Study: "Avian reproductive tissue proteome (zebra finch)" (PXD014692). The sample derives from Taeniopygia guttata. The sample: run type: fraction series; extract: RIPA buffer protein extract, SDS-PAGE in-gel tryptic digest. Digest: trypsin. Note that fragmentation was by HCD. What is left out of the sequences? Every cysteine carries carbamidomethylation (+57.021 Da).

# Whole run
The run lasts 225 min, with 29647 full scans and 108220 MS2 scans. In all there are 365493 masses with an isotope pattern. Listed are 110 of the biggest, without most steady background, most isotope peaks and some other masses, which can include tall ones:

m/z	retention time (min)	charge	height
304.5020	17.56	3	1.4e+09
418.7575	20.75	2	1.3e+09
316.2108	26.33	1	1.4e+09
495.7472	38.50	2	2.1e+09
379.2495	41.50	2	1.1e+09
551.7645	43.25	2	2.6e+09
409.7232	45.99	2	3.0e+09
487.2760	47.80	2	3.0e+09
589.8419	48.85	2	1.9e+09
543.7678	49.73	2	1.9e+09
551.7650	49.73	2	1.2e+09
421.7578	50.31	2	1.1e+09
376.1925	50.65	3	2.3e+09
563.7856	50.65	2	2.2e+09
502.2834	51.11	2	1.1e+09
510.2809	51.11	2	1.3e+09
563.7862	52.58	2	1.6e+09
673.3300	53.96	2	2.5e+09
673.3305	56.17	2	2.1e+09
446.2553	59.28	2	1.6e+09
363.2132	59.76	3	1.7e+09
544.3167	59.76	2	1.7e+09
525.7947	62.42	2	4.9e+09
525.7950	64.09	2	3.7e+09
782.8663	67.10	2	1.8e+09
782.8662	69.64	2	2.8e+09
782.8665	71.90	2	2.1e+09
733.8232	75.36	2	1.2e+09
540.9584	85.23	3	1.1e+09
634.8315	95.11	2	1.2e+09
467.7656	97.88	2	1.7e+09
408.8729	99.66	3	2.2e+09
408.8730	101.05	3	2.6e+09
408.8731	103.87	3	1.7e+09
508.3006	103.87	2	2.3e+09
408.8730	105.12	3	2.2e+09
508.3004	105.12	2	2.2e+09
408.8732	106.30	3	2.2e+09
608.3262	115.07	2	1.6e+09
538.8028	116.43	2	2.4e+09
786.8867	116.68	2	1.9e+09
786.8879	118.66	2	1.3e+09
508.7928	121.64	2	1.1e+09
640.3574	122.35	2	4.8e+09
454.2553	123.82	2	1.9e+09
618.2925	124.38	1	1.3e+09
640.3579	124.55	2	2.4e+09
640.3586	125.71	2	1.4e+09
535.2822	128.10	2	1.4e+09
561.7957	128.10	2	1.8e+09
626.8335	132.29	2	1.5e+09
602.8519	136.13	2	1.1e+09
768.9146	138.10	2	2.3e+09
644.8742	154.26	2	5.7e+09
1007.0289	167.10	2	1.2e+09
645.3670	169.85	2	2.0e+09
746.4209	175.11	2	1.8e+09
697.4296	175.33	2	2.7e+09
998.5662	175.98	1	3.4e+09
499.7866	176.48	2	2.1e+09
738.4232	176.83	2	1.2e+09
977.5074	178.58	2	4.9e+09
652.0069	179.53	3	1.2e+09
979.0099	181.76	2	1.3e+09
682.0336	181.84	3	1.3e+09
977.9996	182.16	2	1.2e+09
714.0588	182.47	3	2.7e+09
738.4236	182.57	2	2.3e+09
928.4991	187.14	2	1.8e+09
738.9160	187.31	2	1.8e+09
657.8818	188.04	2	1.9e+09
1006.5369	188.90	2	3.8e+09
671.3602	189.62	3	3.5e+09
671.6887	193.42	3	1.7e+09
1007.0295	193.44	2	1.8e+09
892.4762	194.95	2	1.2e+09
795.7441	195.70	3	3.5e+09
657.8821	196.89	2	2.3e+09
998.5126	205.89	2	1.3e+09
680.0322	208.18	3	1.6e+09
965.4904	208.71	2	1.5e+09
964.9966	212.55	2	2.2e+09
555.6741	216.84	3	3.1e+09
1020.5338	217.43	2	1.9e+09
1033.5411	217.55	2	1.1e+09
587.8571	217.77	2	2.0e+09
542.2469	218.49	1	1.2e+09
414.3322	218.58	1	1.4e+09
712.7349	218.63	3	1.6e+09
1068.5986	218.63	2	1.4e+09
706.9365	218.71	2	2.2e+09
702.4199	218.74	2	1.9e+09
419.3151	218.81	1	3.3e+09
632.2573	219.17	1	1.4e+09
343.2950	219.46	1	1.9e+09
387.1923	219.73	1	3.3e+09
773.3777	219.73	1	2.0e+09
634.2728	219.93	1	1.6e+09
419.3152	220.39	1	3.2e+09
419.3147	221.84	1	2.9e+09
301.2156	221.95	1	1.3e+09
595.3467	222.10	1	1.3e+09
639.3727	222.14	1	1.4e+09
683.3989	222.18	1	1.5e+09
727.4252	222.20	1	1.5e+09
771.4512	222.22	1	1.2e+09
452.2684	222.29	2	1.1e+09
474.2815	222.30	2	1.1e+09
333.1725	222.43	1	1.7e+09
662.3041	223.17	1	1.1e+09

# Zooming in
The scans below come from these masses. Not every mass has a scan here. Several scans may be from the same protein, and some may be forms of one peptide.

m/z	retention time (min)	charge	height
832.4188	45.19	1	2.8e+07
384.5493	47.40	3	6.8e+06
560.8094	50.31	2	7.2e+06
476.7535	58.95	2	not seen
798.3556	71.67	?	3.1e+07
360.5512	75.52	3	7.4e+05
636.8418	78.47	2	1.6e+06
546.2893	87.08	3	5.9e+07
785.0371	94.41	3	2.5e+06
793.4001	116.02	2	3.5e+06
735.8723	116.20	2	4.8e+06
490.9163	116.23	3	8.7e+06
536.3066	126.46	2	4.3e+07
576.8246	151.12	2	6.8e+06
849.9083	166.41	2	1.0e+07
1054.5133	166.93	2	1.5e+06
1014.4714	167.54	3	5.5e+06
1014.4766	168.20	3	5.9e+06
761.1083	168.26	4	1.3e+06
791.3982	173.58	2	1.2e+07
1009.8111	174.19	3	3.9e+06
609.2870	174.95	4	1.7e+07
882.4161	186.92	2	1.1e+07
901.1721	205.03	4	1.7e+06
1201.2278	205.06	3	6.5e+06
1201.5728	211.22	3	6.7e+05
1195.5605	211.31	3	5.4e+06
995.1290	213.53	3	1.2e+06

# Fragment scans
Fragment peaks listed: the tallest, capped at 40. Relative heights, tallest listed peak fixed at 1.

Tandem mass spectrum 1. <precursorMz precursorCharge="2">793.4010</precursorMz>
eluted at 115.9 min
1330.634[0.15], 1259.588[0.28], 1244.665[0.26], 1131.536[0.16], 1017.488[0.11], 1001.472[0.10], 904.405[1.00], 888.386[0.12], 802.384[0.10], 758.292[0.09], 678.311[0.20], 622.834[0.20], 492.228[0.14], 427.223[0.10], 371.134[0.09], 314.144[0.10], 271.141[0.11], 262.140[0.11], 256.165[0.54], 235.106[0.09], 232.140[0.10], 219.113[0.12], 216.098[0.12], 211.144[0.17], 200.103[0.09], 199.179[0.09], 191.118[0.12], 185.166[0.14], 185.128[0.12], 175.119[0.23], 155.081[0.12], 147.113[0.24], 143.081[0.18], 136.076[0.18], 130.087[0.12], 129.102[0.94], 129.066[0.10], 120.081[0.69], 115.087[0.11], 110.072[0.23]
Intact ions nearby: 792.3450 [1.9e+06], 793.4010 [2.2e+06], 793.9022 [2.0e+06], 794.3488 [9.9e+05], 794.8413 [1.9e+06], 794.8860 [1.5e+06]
Suggested sequence: AALAGANIPEWTEDK
Estimated probability: 0.99
From: (E3-independent) E2 ubiquitin-conjugating enzyme (UBE2O, H0ZC74)
Ion assignments: 904.405 y7, 129.102 y1-H2O, 256.165 b3, 1259.588 y11, 147.113 y1, 678.311 y5, 143.081 b2, 211.144 int(IP), 1131.536 y9, 1330.634 y12, 492.228 y4, 185.128 int(AL), 130.087 y1-NH3, 262.140 y2, 1017.488 y8, 115.087 a2, 314.144 int(AGAN), 129.066 int(AG), 200.103 int(AGA)

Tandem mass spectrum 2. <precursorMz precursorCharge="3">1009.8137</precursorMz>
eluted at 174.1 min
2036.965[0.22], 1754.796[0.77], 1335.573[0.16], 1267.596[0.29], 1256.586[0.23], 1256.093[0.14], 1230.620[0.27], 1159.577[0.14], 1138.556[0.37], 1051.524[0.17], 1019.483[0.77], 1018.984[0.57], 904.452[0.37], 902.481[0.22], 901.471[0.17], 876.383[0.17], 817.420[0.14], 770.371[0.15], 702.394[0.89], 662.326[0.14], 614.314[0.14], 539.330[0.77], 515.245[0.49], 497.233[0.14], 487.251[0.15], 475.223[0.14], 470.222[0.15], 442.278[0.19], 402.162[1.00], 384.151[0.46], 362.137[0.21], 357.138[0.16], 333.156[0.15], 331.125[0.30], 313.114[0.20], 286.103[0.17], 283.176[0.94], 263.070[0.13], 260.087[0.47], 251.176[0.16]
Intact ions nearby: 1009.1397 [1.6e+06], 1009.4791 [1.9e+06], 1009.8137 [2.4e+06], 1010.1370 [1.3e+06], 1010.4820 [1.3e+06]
Suggested sequence: SGDAAIVDM[Oxidation]IPGKPMCVESFSDYPPLGR as its M+2 isotope
Estimated probability: 0.99
From: Elongation factor 1-alpha (EEF1A1, A0A674HHW8)
Ion assignments: 402.162 b5, 283.176 int(PGK), 702.394 y6, 539.330 y5, 1019.483 y18++ isotope, 1754.796 y15, 1018.984 y18++, 515.245 b6, 260.087 b3, 384.151 b5-H2O, 904.452 y8, 1138.556 y10, 331.125 b4, 1267.596 y11, 1256.586 y22++ isotope, 2036.965 y18, 362.137 int(VDM[Oxidation]), 313.114 b4-H2O, 442.278 y4, 1051.524 y9, 876.383 b9, 487.251 a6, 614.314 b7, 817.420 y7, 475.223 int(IVDM[Oxidation]), 1256.093 y22++, 497.233 b6-H2O, 263.070 int(DM[Oxidation])

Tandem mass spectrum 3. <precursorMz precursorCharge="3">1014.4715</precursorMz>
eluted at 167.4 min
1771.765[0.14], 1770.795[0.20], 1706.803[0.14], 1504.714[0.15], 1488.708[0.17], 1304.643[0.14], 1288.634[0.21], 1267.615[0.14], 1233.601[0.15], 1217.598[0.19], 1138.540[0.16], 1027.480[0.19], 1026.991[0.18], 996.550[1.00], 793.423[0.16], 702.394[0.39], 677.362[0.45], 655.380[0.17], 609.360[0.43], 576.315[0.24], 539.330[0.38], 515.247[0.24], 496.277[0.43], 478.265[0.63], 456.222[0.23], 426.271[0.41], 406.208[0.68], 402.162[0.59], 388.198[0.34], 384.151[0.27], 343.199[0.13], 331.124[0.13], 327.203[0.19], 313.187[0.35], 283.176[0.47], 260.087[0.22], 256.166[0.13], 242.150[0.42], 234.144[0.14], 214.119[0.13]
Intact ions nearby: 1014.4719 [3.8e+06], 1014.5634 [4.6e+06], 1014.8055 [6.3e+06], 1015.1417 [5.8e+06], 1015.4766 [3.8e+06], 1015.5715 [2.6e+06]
Suggested sequence: SGDAAIVDM[Oxidation]IPGKPM[Oxidation]CVESFSDYPPLGR
Estimated probability: 0.90
From: Elongation factor 1-alpha (EEF1A1, A0A674HHW8)
Ion assignments: 402.162 b5, 283.176 int(PGK), 702.394 y6, 539.330 y5, 384.151 b5-H2O, 515.247 b6, 260.087 b3, 1770.795 y15, 1026.991 y18++, 1138.540 y10, 1267.615 y11, 331.124 b4, 256.166 int(AAI)

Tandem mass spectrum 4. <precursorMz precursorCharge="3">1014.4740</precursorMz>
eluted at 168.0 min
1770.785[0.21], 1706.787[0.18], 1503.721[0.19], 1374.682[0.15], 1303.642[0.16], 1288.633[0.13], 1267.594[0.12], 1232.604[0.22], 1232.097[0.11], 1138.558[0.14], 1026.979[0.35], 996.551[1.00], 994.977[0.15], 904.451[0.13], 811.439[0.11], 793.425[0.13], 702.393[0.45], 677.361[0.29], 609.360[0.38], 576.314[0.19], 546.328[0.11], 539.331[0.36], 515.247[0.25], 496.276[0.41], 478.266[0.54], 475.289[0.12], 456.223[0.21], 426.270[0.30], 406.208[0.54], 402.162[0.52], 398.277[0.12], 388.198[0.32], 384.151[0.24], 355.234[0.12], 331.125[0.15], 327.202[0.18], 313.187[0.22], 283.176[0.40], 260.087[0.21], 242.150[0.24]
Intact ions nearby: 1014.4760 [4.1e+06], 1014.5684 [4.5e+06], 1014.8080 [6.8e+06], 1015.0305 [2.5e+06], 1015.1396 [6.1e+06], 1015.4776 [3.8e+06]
Same precursor as scan 3. Recurring here: scan 3's b5, b6, y5, y6, y10, y11, y15 and y18++.
Suggested sequence: SGDAAIVDM[Oxidation]IPGKPM[Oxidation]CVESFSDYPPLGR
Estimated probability: 0.90
From: Elongation factor 1-alpha (EEF1A1, A0A674HHW8)
Ion assignments: 402.162 b5, 702.393 y6, 283.176 int(PGK), 539.331 y5, 1026.979 y18++, 515.247 b6, 384.151 b5-H2O, 1770.785 y15, 260.087 b3, 1706.787 y15-CH4SO, 331.125 b4, 994.977 y18-CH4SO++, 1138.558 y10, 904.451 y8, 1267.594 y11, 355.234 int(AAIV)

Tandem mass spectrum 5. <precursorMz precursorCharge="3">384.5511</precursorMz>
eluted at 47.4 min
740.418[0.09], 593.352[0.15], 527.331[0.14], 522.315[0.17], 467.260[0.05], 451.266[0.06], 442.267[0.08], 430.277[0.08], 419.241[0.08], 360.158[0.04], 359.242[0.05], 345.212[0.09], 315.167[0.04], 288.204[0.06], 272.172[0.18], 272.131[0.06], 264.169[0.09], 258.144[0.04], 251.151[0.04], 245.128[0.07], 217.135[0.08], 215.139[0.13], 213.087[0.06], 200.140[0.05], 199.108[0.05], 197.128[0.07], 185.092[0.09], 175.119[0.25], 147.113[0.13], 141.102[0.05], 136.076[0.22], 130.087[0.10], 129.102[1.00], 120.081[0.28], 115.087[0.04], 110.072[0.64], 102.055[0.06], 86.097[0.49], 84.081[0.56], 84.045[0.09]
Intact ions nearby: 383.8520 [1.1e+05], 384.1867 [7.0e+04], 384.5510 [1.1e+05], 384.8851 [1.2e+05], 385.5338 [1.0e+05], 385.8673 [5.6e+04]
Suggested sequence: AKDPFAHLPR
Estimated probability: 0.90
From: Eukaryotic translation elongation factor 1 gamma (A0A674GD50)
Ion assignments: 110.072 immonium H, 84.081 immonium K-NH3, 86.097 immonium L/I, 120.081 immonium F, 175.119 y1, 272.172 y2, 522.315 y4, 593.352 y5, 740.418 y6, 419.241 y7++, 200.140 b2, 315.167 b3, 360.158 int(DPF)

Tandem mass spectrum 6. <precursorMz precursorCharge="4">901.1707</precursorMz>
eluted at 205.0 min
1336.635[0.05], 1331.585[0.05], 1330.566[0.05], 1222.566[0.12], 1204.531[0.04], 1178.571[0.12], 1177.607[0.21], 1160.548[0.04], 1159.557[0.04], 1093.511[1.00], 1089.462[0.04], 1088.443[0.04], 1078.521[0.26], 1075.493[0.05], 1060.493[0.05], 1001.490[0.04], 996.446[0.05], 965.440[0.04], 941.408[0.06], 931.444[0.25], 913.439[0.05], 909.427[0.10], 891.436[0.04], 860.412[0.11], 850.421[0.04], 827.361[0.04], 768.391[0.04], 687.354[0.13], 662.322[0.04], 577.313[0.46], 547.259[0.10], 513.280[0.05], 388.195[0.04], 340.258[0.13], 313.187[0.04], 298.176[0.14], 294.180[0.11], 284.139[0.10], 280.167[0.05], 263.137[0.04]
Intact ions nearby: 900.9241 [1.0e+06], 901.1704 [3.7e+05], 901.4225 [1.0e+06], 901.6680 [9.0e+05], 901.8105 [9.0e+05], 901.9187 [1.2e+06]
Suggested sequence: IGYNPDTVAFVPISGWN[Deamidated]GDNM[Oxidation]LEPSSNMPWFK as its M+1 isotope
Estimated probability: 0.35
Close rivals: IGYNPDTVAFVPISGWNGDNM[Oxidation]LEPSSNMPWFK as its M+2 isotope, probability 0.35; IGYNPDTVAFVPISGW[Oxidation]NGDNMLEPSSNMPWFK as its M+2 isotope, probability 0.15; IGYNPDTVAFVPISGWNGDN[Deamidated]M[Oxidation]LEPSSNMPWFK as its M+1 isotope, probability 0.05
From: Elongation factor 1-alpha (EEF1A1, A0A674HHW8)
Ion assignments for the first candidate: 1093.511 y9, 577.313 y4, 1078.521 b10, 931.444 b9, 298.176 int(PIS), 1222.566 y10, 860.412 b8, 294.180 y2, 547.259 y9++, 909.427 y7, 284.139 int(PW), 1075.493 y9-H2O, 280.167 int(PIS-H2O), 913.439 b9-H2O, 1204.531 y10-H2O, 1160.548 b11-NH3

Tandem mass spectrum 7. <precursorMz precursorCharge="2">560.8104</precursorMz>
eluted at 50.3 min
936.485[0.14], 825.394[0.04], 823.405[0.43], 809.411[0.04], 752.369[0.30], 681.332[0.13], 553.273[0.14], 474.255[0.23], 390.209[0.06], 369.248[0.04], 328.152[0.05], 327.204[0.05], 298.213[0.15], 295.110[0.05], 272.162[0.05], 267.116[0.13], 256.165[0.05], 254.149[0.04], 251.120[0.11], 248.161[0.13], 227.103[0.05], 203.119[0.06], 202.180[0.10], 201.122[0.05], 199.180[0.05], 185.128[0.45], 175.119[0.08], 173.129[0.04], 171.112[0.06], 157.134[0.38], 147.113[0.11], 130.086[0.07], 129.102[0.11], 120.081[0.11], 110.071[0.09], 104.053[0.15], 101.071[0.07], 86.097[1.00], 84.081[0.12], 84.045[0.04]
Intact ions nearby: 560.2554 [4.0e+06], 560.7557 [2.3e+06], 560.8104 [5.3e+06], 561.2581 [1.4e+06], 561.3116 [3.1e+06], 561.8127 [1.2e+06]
Suggested sequence: ALIAAQYSGAR
Estimated probability: 0.99
From: Eukaryotic translation elongation factor 1 gamma (A0A674GD50)
Ion assignments: 86.097 immonium L/I, 185.128 b2, 823.405 y8, 157.134 a2, 752.369 y7, 298.213 b3, 936.485 y9, 553.273 y5, 681.332 y6, 175.119 y1, 101.071 immonium Q, 390.209 y4, 256.165 int(IAA), 84.045 immonium Q-NH3, 369.248 b4

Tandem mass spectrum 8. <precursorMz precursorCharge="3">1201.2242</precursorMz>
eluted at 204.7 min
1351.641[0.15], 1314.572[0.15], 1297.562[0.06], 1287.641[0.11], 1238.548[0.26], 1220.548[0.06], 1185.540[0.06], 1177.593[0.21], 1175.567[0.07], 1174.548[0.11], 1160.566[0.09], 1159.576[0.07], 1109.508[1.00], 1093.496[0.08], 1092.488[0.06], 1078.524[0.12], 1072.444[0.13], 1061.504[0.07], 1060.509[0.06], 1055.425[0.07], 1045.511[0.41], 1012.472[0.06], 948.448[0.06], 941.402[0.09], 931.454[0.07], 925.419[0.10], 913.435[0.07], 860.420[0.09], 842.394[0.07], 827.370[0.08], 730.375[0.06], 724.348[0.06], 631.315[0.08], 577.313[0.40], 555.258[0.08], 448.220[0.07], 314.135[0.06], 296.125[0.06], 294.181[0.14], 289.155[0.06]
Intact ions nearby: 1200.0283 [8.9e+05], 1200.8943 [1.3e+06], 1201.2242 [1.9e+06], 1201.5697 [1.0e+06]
Suggested sequence: IGYNPDTVAFVPISGWN[Deamidated]GDNMLEPSSNM[Oxidation]PWFK as its M+1 isotope
Estimated probability: 0.50
Close rivals: IGYNPDTVAFVPISGWNGDNMLEPSSNM[Oxidation]PWFK as its M+2 isotope, probability 0.30; IGYNPDTVAFVPISGWNGDN[Deamidated]MLEPSSNM[Oxidation]PWFK as its M+1 isotope, probability 0.10
From: Elongation factor 1-alpha (EEF1A1, A0A674HHW8)
Ion assignments for the first candidate: 1109.508 y9, 1045.511 y9-CH4SO, 577.313 y4, 1238.548 y10, 1177.593 b11, 1351.641 y11, 294.181 y2, 1078.524 b10, 1174.548 y10-CH4SO, 1287.641 y11-CH4SO, 925.419 y7, 860.420 b8, 1160.566 b11-NH3, 555.258 y9++, 1093.496 y9-NH3 isotope, 931.454 b9, 448.220 b4, 1055.425 y18-NH3++, 1159.576 b11-H2O, 842.394 b8-H2O, 913.435 b9-H2O, 1061.504 b10-NH3, 314.135 int(PDT), 1092.488 y9-NH3, 1012.472 y8, 1220.548 y10-H2O, 296.125 int(PDT-H2O), 724.348 y5, 1060.509 b10-H2O, 289.155 y4++

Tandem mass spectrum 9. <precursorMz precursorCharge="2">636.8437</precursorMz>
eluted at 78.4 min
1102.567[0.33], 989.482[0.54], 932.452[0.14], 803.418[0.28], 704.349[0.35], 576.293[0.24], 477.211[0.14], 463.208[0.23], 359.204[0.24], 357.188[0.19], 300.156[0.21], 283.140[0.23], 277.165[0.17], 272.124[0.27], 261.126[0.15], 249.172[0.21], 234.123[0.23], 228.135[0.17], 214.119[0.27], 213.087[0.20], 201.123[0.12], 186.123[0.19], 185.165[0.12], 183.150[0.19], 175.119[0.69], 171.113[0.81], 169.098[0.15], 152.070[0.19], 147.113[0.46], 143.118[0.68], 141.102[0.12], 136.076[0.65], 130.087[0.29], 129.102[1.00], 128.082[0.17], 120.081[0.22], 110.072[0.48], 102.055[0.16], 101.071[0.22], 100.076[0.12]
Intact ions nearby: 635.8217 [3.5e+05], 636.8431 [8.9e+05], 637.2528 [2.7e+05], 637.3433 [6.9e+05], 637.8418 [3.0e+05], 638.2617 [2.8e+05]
Suggested sequence: AVLGEVQLCQR
Estimated probability: 0.99
From: Eukaryotic translation elongation factor 1 gamma (A0A674GD50)
Ion assignments: 171.113 b2, 175.119 y1, 143.118 a2, 989.482 y8, 704.349 y5, 1102.567 y9, 803.418 y6, 576.293 y4, 463.208 y3, 101.071 immonium Q, 300.156 int(LGE), 102.055 immonium E

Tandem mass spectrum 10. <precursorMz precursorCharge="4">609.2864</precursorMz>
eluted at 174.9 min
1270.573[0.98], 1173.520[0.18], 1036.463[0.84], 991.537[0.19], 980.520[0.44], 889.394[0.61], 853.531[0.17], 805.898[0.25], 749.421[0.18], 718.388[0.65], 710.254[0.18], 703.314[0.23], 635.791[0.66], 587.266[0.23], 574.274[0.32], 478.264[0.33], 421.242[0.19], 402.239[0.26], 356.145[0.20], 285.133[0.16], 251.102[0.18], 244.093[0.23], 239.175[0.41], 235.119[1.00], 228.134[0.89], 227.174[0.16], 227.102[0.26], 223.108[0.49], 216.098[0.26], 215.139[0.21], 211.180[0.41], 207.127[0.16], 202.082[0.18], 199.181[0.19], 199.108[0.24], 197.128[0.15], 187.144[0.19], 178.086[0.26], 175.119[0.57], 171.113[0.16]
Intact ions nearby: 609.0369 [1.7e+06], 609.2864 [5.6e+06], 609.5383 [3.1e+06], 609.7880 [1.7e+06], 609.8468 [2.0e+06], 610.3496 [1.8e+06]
Suggested sequence: YSNEDTLGVALPHFWEHFDR as its M+1 isotope
Estimated probability: 0.95
From: Eukaryotic translation elongation factor 1 gamma (A0A674GD50)
Ion assignments: 235.119 int(PH), 1270.573 y9, 228.134 int(GVA), 1036.463 y7, 635.791 y9++, 889.394 y6, 175.119 y1, 223.108 a2, 574.274 y4, 216.098 int(NE-CO), 805.898 y13++, 703.314 y5, 244.093 int(NE), 587.266 y8++, 215.139 int(TL), 187.144 int(TL-CO), 202.082 int(SN), 251.102 b2, 1173.520 y8, 171.113 int(LG), 285.133 int(HF), 197.128 int(TL-H2O)

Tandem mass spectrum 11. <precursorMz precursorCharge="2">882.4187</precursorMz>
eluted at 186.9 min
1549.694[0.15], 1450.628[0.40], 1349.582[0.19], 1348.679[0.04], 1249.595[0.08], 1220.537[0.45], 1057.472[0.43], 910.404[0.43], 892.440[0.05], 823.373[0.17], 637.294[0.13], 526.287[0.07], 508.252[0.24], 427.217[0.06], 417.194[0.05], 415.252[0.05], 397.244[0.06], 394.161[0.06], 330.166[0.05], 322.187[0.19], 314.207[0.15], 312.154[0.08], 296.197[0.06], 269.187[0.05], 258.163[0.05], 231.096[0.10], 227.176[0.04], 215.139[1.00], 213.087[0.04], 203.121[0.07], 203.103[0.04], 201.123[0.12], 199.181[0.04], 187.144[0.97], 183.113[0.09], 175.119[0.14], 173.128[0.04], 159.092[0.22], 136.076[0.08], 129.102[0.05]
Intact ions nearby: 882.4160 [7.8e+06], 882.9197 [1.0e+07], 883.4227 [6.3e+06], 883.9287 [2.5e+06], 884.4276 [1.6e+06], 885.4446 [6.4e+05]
Suggested sequence: TLVTEYFSWEGEFR
Estimated probability: 0.99
From: Eukaryotic translation elongation factor 1 gamma (A0A674GD50)
Ion assignments: 215.139 b2, 187.144 a2, 1220.537 y9, 1057.472 y8, 910.404 y7, 1450.628 y11, 508.252 y4, 159.092 immonium W, 1349.582 y10, 322.187 y2, 823.373 y6, 1549.694 y12, 314.207 b3, 175.119 y1, 637.294 y5, 201.123 int(VT), 231.096 int(TE), 183.113 int(VT-H2O), 312.154 int(VTE-H2O), 136.076 immonium Y, 526.287 b5-H2O, 397.244 b4-H2O, 394.161 int(TEY), 296.197 b3-H2O, 415.252 b4, 330.166 int(VTE), 203.103 int(TE-CO), 213.087 int(TE-H2O), 173.128 int(VT-CO)

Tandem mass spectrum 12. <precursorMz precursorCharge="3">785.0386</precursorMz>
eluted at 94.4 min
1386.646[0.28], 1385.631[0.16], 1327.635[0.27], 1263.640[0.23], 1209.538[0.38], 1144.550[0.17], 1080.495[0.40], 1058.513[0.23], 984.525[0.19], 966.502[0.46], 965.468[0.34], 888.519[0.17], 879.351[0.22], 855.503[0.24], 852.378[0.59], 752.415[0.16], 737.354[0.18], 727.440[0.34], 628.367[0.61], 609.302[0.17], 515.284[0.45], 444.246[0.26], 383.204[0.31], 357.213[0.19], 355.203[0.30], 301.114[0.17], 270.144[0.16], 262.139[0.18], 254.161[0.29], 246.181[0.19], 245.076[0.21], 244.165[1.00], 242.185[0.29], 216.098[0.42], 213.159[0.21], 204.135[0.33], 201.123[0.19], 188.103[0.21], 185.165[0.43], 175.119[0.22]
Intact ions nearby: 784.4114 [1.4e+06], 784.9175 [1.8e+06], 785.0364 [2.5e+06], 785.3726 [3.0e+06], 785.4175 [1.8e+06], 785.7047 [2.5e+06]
Suggested sequence: RPEPEQDLDECEQVLAAEPK
Estimated probability: 0.99
From: Eukaryotic translation elongation factor 1 gamma (A0A674GD50)
Ion assignments: 244.165 y2, 628.367 y6, 852.378 b7, 515.284 y5, 185.165 int(VL-CO), 1080.495 b9, 1209.538 b10, 965.468 b8, 727.440 y7, 383.204 b3, 355.203 a3, 254.161 b2, 444.246 y4, 855.503 y8, 245.076 int(DE), 213.159 int(VL), 984.525 y9, 737.354 b6, 1144.550 y10, 609.302 b5

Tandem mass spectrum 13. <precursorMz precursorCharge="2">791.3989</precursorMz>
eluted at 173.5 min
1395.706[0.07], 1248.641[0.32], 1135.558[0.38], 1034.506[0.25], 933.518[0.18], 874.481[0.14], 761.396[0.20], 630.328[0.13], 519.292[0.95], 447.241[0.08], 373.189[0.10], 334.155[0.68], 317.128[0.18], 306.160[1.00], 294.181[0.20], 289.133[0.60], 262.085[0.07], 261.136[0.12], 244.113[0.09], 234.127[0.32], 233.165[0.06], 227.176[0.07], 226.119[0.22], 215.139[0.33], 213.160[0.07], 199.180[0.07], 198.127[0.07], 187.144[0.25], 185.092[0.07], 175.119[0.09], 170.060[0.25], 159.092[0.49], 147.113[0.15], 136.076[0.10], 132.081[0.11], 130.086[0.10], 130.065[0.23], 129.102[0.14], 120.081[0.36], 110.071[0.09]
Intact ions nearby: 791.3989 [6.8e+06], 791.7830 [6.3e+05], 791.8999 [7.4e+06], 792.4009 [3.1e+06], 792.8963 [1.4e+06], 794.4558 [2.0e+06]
Suggested sequence: WFLTCLNQPQFK
Estimated probability: 0.99
From: Eukaryotic translation elongation factor 1 gamma (A0A674GD50)
Ion assignments: 306.160 a2, 519.292 y4, 334.155 b2, 159.092 immonium W, 1135.558 y9, 120.081 immonium F, 215.139 int(LT), 1248.641 y10, 1034.506 y8, 187.144 int(LT-CO), 226.119 int(QP), 761.396 y6, 294.181 y2, 147.113 y1, 129.102 y1-H2O, 874.481 y7, 630.328 y5-NH3, 373.189 int(PQF), 130.086 y1-NH3, 447.241 b3, 262.085 int(TC), 1395.706 y11

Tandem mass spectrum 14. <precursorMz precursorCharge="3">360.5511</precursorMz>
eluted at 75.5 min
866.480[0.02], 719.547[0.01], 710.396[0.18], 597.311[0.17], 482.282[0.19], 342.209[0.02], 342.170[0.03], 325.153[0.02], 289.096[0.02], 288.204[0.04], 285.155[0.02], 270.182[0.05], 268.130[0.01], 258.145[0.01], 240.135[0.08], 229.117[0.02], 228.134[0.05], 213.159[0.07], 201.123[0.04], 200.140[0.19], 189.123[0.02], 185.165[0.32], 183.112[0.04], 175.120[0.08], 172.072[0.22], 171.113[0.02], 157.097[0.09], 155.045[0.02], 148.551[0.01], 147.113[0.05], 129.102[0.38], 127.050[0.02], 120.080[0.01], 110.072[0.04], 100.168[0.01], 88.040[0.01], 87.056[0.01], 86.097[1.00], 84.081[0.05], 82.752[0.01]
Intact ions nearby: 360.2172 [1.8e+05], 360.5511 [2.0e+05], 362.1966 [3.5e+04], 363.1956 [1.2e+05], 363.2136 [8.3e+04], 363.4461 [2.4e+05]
Suggested sequence: VLGVLDGHLR as its M+1 isotope
Estimated probability: 0.99
From: Eukaryotic translation elongation factor 1 gamma (A0A674GD50)
Ion assignments: 86.097 immonium L/I, 129.102 int(GV-CO), 185.165 a2, 482.282 y4, 710.396 y6, 597.311 y5, 157.097 int(GV), 175.120 y1, 213.159 b2, 270.182 b3, 288.204 y2, 110.072 immonium H, 201.123 int(LD-CO), 171.113 int(LG), 229.117 int(LD), 866.480 y8, 88.040 immonium D

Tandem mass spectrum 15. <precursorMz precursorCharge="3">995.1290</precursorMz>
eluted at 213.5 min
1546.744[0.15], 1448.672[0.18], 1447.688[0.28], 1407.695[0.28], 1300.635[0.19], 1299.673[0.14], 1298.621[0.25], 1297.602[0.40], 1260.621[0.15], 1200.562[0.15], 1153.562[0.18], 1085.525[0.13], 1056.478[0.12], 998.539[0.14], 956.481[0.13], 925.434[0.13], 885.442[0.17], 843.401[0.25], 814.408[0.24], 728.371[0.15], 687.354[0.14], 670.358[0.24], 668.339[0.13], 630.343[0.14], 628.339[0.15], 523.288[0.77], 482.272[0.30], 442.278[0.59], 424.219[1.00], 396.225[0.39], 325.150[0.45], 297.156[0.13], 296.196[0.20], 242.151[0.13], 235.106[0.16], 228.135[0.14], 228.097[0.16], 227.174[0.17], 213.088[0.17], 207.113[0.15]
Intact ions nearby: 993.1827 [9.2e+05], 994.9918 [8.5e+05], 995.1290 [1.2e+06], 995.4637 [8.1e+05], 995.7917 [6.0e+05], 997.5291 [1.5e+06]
Suggested sequence: SFTPASFLEEDTVDFPDELDTSFFAR
Estimated probability: 0.90
From: Inactive rhomboid protein (RHBDF1, A0A674H345)
Ion assignments: 1297.602 y11, 843.401 y7, 1448.672 y25++, 235.106 b2, 1200.562 y10, 207.113 a2, 728.371 y6, 1085.525 y9, 956.481 y8

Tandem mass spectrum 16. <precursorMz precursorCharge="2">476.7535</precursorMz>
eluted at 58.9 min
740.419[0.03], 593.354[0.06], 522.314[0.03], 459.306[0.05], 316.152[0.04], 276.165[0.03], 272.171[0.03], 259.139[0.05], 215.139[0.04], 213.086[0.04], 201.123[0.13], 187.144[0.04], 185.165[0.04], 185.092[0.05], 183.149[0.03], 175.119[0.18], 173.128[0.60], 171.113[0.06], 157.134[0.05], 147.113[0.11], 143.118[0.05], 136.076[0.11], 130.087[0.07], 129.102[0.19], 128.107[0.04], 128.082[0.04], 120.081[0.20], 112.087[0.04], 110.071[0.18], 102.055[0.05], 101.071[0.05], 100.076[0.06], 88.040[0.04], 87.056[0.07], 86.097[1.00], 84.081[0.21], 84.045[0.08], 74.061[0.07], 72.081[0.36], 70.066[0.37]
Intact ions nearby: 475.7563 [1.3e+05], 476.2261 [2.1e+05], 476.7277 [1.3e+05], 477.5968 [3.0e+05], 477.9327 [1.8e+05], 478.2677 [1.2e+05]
Relative to scan 5, the neutral mass is about 199.14 Da lighter. Shared peaks include that scan's y1, y2, y4, y5 and y6.
Suggested sequence: DPFAHLPR
Estimated probability: 0.99
From: Eukaryotic translation elongation factor 1 gamma (A0A674GD50)
Ion assignments: 86.097 immonium L/I, 70.066 immonium P, 120.081 immonium F, 175.119 y1, 110.071 immonium H, 593.354 y5, 185.092 a2, 88.040 a1, 213.086 b2, 112.087 immonium R-NH3, 272.171 y2, 522.314 y4, 740.419 y6

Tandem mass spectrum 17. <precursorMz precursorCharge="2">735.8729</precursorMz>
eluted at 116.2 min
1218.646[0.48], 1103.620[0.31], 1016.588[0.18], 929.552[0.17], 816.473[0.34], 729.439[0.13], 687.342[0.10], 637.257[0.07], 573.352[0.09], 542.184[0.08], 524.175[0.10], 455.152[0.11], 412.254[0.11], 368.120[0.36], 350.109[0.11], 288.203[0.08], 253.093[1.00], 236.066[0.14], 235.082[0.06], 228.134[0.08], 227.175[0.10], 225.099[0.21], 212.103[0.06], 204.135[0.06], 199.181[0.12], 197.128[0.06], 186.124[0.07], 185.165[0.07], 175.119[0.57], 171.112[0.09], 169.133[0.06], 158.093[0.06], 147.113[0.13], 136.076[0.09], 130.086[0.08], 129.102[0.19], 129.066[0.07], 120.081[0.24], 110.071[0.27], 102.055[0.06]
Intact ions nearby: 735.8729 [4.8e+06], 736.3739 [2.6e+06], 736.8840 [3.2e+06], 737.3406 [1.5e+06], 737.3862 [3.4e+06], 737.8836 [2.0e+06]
Suggested sequence: DHDSSISGVWVLR
Estimated probability: 0.99
From: Eukaryotic translation elongation factor 1 gamma (A0A674GD50)
Ion assignments: 253.093 b2, 175.119 y1, 1218.646 y11, 368.120 b3, 816.473 y7, 1103.620 y10, 110.071 immonium H, 225.099 a2, 1016.588 y9, 929.552 y8, 729.439 y6, 350.109 b3-H2O, 455.152 b4, 524.175 b5-H2O, 573.352 y4, 288.203 y2, 542.184 b5, 637.257 b6-H2O, 158.093 y1-NH3, 235.082 b2-H2O

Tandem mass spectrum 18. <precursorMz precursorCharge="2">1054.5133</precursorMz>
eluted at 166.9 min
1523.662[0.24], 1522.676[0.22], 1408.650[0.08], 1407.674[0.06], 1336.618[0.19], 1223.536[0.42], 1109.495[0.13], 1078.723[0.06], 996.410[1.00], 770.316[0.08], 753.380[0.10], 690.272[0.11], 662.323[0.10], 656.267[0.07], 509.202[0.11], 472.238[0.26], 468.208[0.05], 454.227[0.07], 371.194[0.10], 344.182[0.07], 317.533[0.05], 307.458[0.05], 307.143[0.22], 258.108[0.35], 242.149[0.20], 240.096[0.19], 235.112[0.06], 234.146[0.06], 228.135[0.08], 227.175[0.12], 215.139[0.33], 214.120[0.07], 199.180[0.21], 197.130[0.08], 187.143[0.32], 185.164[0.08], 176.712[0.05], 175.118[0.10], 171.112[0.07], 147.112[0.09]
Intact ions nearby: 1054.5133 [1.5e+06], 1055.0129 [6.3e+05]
Suggested sequence: TLEQIDAINLPENFSDCK as its M+1 isotope
Estimated probability: 0.99
From: BAG family molecular chaperone regulator 1 (ZNF830, A0A674HHL1)
Ion assignments: 996.410 y8, 1223.536 y10, 258.108 int(EQ), 215.139 b2, 187.143 a2, 472.238 b4, 1522.676 y13, 307.143 y2, 242.149 int(QI), 1336.618 y11, 240.096 int(EQ-H2O), 1109.495 y9, 509.202 y4, 690.272 int(PENFSD), 371.194 int(LEQ), 753.380 b7-H2O, 147.112 y1, 197.130 b2-H2O, 228.135 int(IN), 770.316 y6, 454.227 b4-H2O, 344.182 b3, 656.267 y5, 1407.674 y12

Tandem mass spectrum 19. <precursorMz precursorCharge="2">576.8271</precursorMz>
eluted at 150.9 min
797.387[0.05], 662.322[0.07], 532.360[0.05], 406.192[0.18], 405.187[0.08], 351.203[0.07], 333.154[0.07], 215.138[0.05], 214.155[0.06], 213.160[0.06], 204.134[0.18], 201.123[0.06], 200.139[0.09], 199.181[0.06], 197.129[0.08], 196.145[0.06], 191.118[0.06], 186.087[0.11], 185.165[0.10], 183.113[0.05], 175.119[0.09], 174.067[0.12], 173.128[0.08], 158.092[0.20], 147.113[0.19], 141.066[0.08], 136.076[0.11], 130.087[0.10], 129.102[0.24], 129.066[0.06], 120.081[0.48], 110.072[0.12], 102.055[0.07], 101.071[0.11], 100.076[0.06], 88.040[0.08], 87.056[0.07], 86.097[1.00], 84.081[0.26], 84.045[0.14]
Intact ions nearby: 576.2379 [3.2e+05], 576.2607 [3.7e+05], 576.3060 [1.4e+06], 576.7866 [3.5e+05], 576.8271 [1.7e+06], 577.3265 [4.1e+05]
Suggested sequence: NAFASVVLFGK
Estimated probability: 0.99
From: Eukaryotic translation elongation factor 1 gamma (A0A674GD50)
Ion assignments: 86.097 immonium L/I, 120.081 immonium F, 84.081 immonium K-NH3, 129.102 y1-H2O, 158.092 a2, 147.113 y1, 204.134 y2, 186.087 b2, 185.165 int(VL-CO), 130.087 y1-NH3, 87.056 a1, 333.154 b3, 351.203 y3, 213.160 int(VL)

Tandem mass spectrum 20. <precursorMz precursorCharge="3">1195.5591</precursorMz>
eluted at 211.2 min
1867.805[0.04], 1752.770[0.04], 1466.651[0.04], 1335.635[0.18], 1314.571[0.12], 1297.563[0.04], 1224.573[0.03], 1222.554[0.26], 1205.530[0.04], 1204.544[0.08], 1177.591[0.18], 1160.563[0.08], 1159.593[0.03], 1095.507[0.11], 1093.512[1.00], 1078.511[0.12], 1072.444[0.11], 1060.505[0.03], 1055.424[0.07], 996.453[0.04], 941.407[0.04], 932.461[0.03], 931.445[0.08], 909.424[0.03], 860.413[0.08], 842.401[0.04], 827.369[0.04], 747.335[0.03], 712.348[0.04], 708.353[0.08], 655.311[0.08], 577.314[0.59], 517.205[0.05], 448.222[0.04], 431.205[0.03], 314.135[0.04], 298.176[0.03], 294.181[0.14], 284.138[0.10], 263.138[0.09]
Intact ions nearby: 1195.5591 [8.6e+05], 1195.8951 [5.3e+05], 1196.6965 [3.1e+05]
Suggested sequence: IGYNPDTVAFVPISGWN[Deamidated]GDNMLEPSSNMPWFK
Estimated probability: 0.60
Close rivals: IGYNPDTVAFVPISGWNGDNMLEPSSNMPWFK as its M+1 isotope, probability 0.25
From: Elongation factor 1-alpha (EEF1A1, A0A674HHW8)
Ion assignments for the first candidate: 1093.512 y9, 577.314 y4, 1222.554 y10, 1177.591 b11, 1335.635 y11, 294.181 y2, 1078.511 b10, 284.138 int(PW), 708.353 y5, 931.445 b9, 860.413 b8, 1160.563 b11-NH3, 1204.544 y21++, 517.205 int(PSSNM), 314.135 int(PDT), 842.401 b8-H2O, 996.453 y8, 1867.805 y16, 448.222 b4, 1752.770 y15, 1205.530 y10-NH3, 1159.593 b11-H2O, 909.424 y7, 298.176 int(PIS), 1060.505 b10-H2O, 431.205 int(PWF)

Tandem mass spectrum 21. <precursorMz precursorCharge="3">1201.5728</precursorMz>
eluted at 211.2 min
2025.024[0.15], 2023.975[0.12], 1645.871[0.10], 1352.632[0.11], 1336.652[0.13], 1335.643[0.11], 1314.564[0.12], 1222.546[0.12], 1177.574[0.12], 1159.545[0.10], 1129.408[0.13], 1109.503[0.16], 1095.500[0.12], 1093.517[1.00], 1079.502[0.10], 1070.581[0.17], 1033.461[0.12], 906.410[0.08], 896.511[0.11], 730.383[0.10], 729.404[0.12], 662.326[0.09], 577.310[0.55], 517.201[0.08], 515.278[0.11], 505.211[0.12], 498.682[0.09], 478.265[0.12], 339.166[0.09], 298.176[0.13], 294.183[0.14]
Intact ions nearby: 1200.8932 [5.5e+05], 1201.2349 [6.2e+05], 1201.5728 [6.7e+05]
Suggested sequence: IGYNPDTVAFVPISGWNGDNM[Oxidation]LEPSSNMPWFK as its M+3 isotope
Estimated probability: 0.25
Close rivals: IGYNPDTVAFVPISGW[Oxidation]NGDNMLEPSSNMPWFK as its M+3 isotope, probability 0.10; IGYNPDTVAFVPISGWN[Deamidated]GDNM[Oxidation]LEPSSNMPWFK as its M+2 isotope, probability 0.10; IGYN[Deamidated]PDTVAFVPISGWNGDNM[Oxidation]LEPSSNMPWFK as its M+2 isotope, probability 0.05
From: Elongation factor 1-alpha (EEF1A1, A0A674HHW8), if the peptide is right
Ion assignments for the first candidate: 1093.517 y9, 577.310 y4, 294.183 y2, 298.176 int(PIS), 1336.652 y11 isotope, 1222.546 y10, 1177.574 b11, 1335.643 y11

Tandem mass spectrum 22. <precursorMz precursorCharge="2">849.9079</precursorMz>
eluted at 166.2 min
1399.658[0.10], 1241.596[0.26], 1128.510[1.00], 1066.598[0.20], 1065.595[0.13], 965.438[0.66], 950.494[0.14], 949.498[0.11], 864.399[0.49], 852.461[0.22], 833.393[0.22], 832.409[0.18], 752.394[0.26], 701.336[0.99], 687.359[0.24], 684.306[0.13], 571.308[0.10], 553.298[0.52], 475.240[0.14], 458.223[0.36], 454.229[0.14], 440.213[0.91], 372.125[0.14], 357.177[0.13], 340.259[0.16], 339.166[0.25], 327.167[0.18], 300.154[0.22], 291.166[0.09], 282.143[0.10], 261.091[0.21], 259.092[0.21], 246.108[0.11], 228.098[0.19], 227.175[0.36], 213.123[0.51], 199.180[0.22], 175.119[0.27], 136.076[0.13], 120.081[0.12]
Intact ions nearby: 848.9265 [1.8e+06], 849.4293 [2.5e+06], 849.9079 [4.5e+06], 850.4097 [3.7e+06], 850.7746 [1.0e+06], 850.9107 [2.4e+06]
Suggested sequence: [Acetyl]-AVSGTLYTYPENWR
Estimated probability: 0.99
From: Eukaryotic translation elongation factor 1 gamma (A0A674GD50)
Ion assignments: 1128.510 y8, 701.336 y5, 440.213 b5-H2O, 965.438 y7, 553.298 b6-H2O, 213.123 b2, 864.399 y6, 458.223 b5, 175.119 y1, 1241.596 y9, 339.166 b4-H2O, 300.154 b3, 228.098 int(SGT-H2O), 475.240 y3, 136.076 immonium Y, 357.177 b4, 684.306 y5-NH3, 246.108 int(SGT), 282.143 b3-H2O, 571.308 b6, 1399.658 y11
Likely interfering peptide: EEMELTLVGLQYSGK/2 at m/z 848.93, with 259.092 b2, 291.166 y3, 454.229 y4, 752.394 y7, 1065.595 y10

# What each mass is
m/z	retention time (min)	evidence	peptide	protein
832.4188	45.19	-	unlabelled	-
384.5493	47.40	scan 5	AKDPFAHLPR	Eukaryotic translation elongation factor 1 gamma (A0A674GD50)
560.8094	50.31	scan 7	ALIAAQYSGAR	Eukaryotic translation elongation factor 1 gamma (A0A674GD50)
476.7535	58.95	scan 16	DPFAHLPR	Eukaryotic translation elongation factor 1 gamma (A0A674GD50)
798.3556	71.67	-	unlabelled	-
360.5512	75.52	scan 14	VLGVLDGHLR as its M+1 isotope	Eukaryotic translation elongation factor 1 gamma (A0A674GD50)
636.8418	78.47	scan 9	AVLGEVQLCQR	Eukaryotic translation elongation factor 1 gamma (A0A674GD50)
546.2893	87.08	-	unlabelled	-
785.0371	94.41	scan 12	RPEPEQDLDECEQVLAAEPK	Eukaryotic translation elongation factor 1 gamma (A0A674GD50)
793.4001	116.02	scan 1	AALAGANIPEWTEDK	UBE2O
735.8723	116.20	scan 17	DHDSSISGVWVLR	Eukaryotic translation elongation factor 1 gamma (A0A674GD50)
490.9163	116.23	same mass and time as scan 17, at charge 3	DHDSSISGVWVLR	Eukaryotic translation elongation factor 1 gamma (A0A674GD50)
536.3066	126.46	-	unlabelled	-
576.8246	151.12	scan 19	NAFASVVLFGK	Eukaryotic translation elongation factor 1 gamma (A0A674GD50)
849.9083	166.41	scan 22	[Acetyl]-AVSGTLYTYPENWR	Eukaryotic translation elongation factor 1 gamma (A0A674GD50)
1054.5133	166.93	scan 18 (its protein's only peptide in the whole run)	TLEQIDAINLPENFSDCK as its M+1 isotope	ZNF830 (rests on one peptide)
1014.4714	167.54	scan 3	SGDAAIVDM[Oxidation]IPGKPM[Oxidation]CVESFSDYPPLGR	EEF1A1
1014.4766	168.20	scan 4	SGDAAIVDM[Oxidation]IPGKPM[Oxidation]CVESFSDYPPLGR	EEF1A1
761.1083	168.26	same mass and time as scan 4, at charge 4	SGDAAIVDM[Oxidation]IPGKPM[Oxidation]CVESFSDYPPLGR	EEF1A1
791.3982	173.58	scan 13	WFLTCLNQPQFK	Eukaryotic translation elongation factor 1 gamma (A0A674GD50)
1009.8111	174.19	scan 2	SGDAAIVDM[Oxidation]IPGKPMCVESFSDYPPLGR as its M+2 isotope	EEF1A1
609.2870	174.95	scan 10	YSNEDTLGVALPHFWEHFDR as its M+1 isotope	Eukaryotic translation elongation factor 1 gamma (A0A674GD50)
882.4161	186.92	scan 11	TLVTEYFSWEGEFR	Eukaryotic translation elongation factor 1 gamma (A0A674GD50)
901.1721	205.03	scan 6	IGYNPDTVAFVPISGWN[Deamidated]GDNM[Oxidation]LEPSSNMPWFK as its M+1 isotope (modification uncertain)	EEF1A1
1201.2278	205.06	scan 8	IGYNPDTVAFVPISGWN[Deamidated]GDNMLEPSSNM[Oxidation]PWFK as its M+1 isotope (uncertain)	EEF1A1
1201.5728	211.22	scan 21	IGYNPDTVAFVPISGWNGDNM[Oxidation]LEPSSNMPWFK as its M+3 isotope (only a guess)	EEF1A1, if the peptide is right
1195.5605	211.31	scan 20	IGYNPDTVAFVPISGWN[Deamidated]GDNMLEPSSNMPWFK (uncertain)	EEF1A1
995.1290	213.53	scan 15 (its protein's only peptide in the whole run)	SFTPASFLEEDTVDFPDELDTSFFAR	RHBDF1 (rests on one peptide)

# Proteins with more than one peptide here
- Scans 2, 3, 4, 6, 8 and 20: 2 peptides of Elongation factor 1-alpha (EEF1A1, A0A674HHW8). These scans cover residues 218-249 and 433-460 of its 499 residues. Scan 21 may belong here too.
- Scans 5, 7, 9, 10, 11, 12, 13, 14, 16, 17, 19 and 22: 12 peptides of Eukaryotic translation elongation factor 1 gamma (A0A674GD50). These scans cover residues 2-15, 19-29, 194-203, 246-268, 314-343, 355-374, 413-436 and 469-482 of its 495 residues.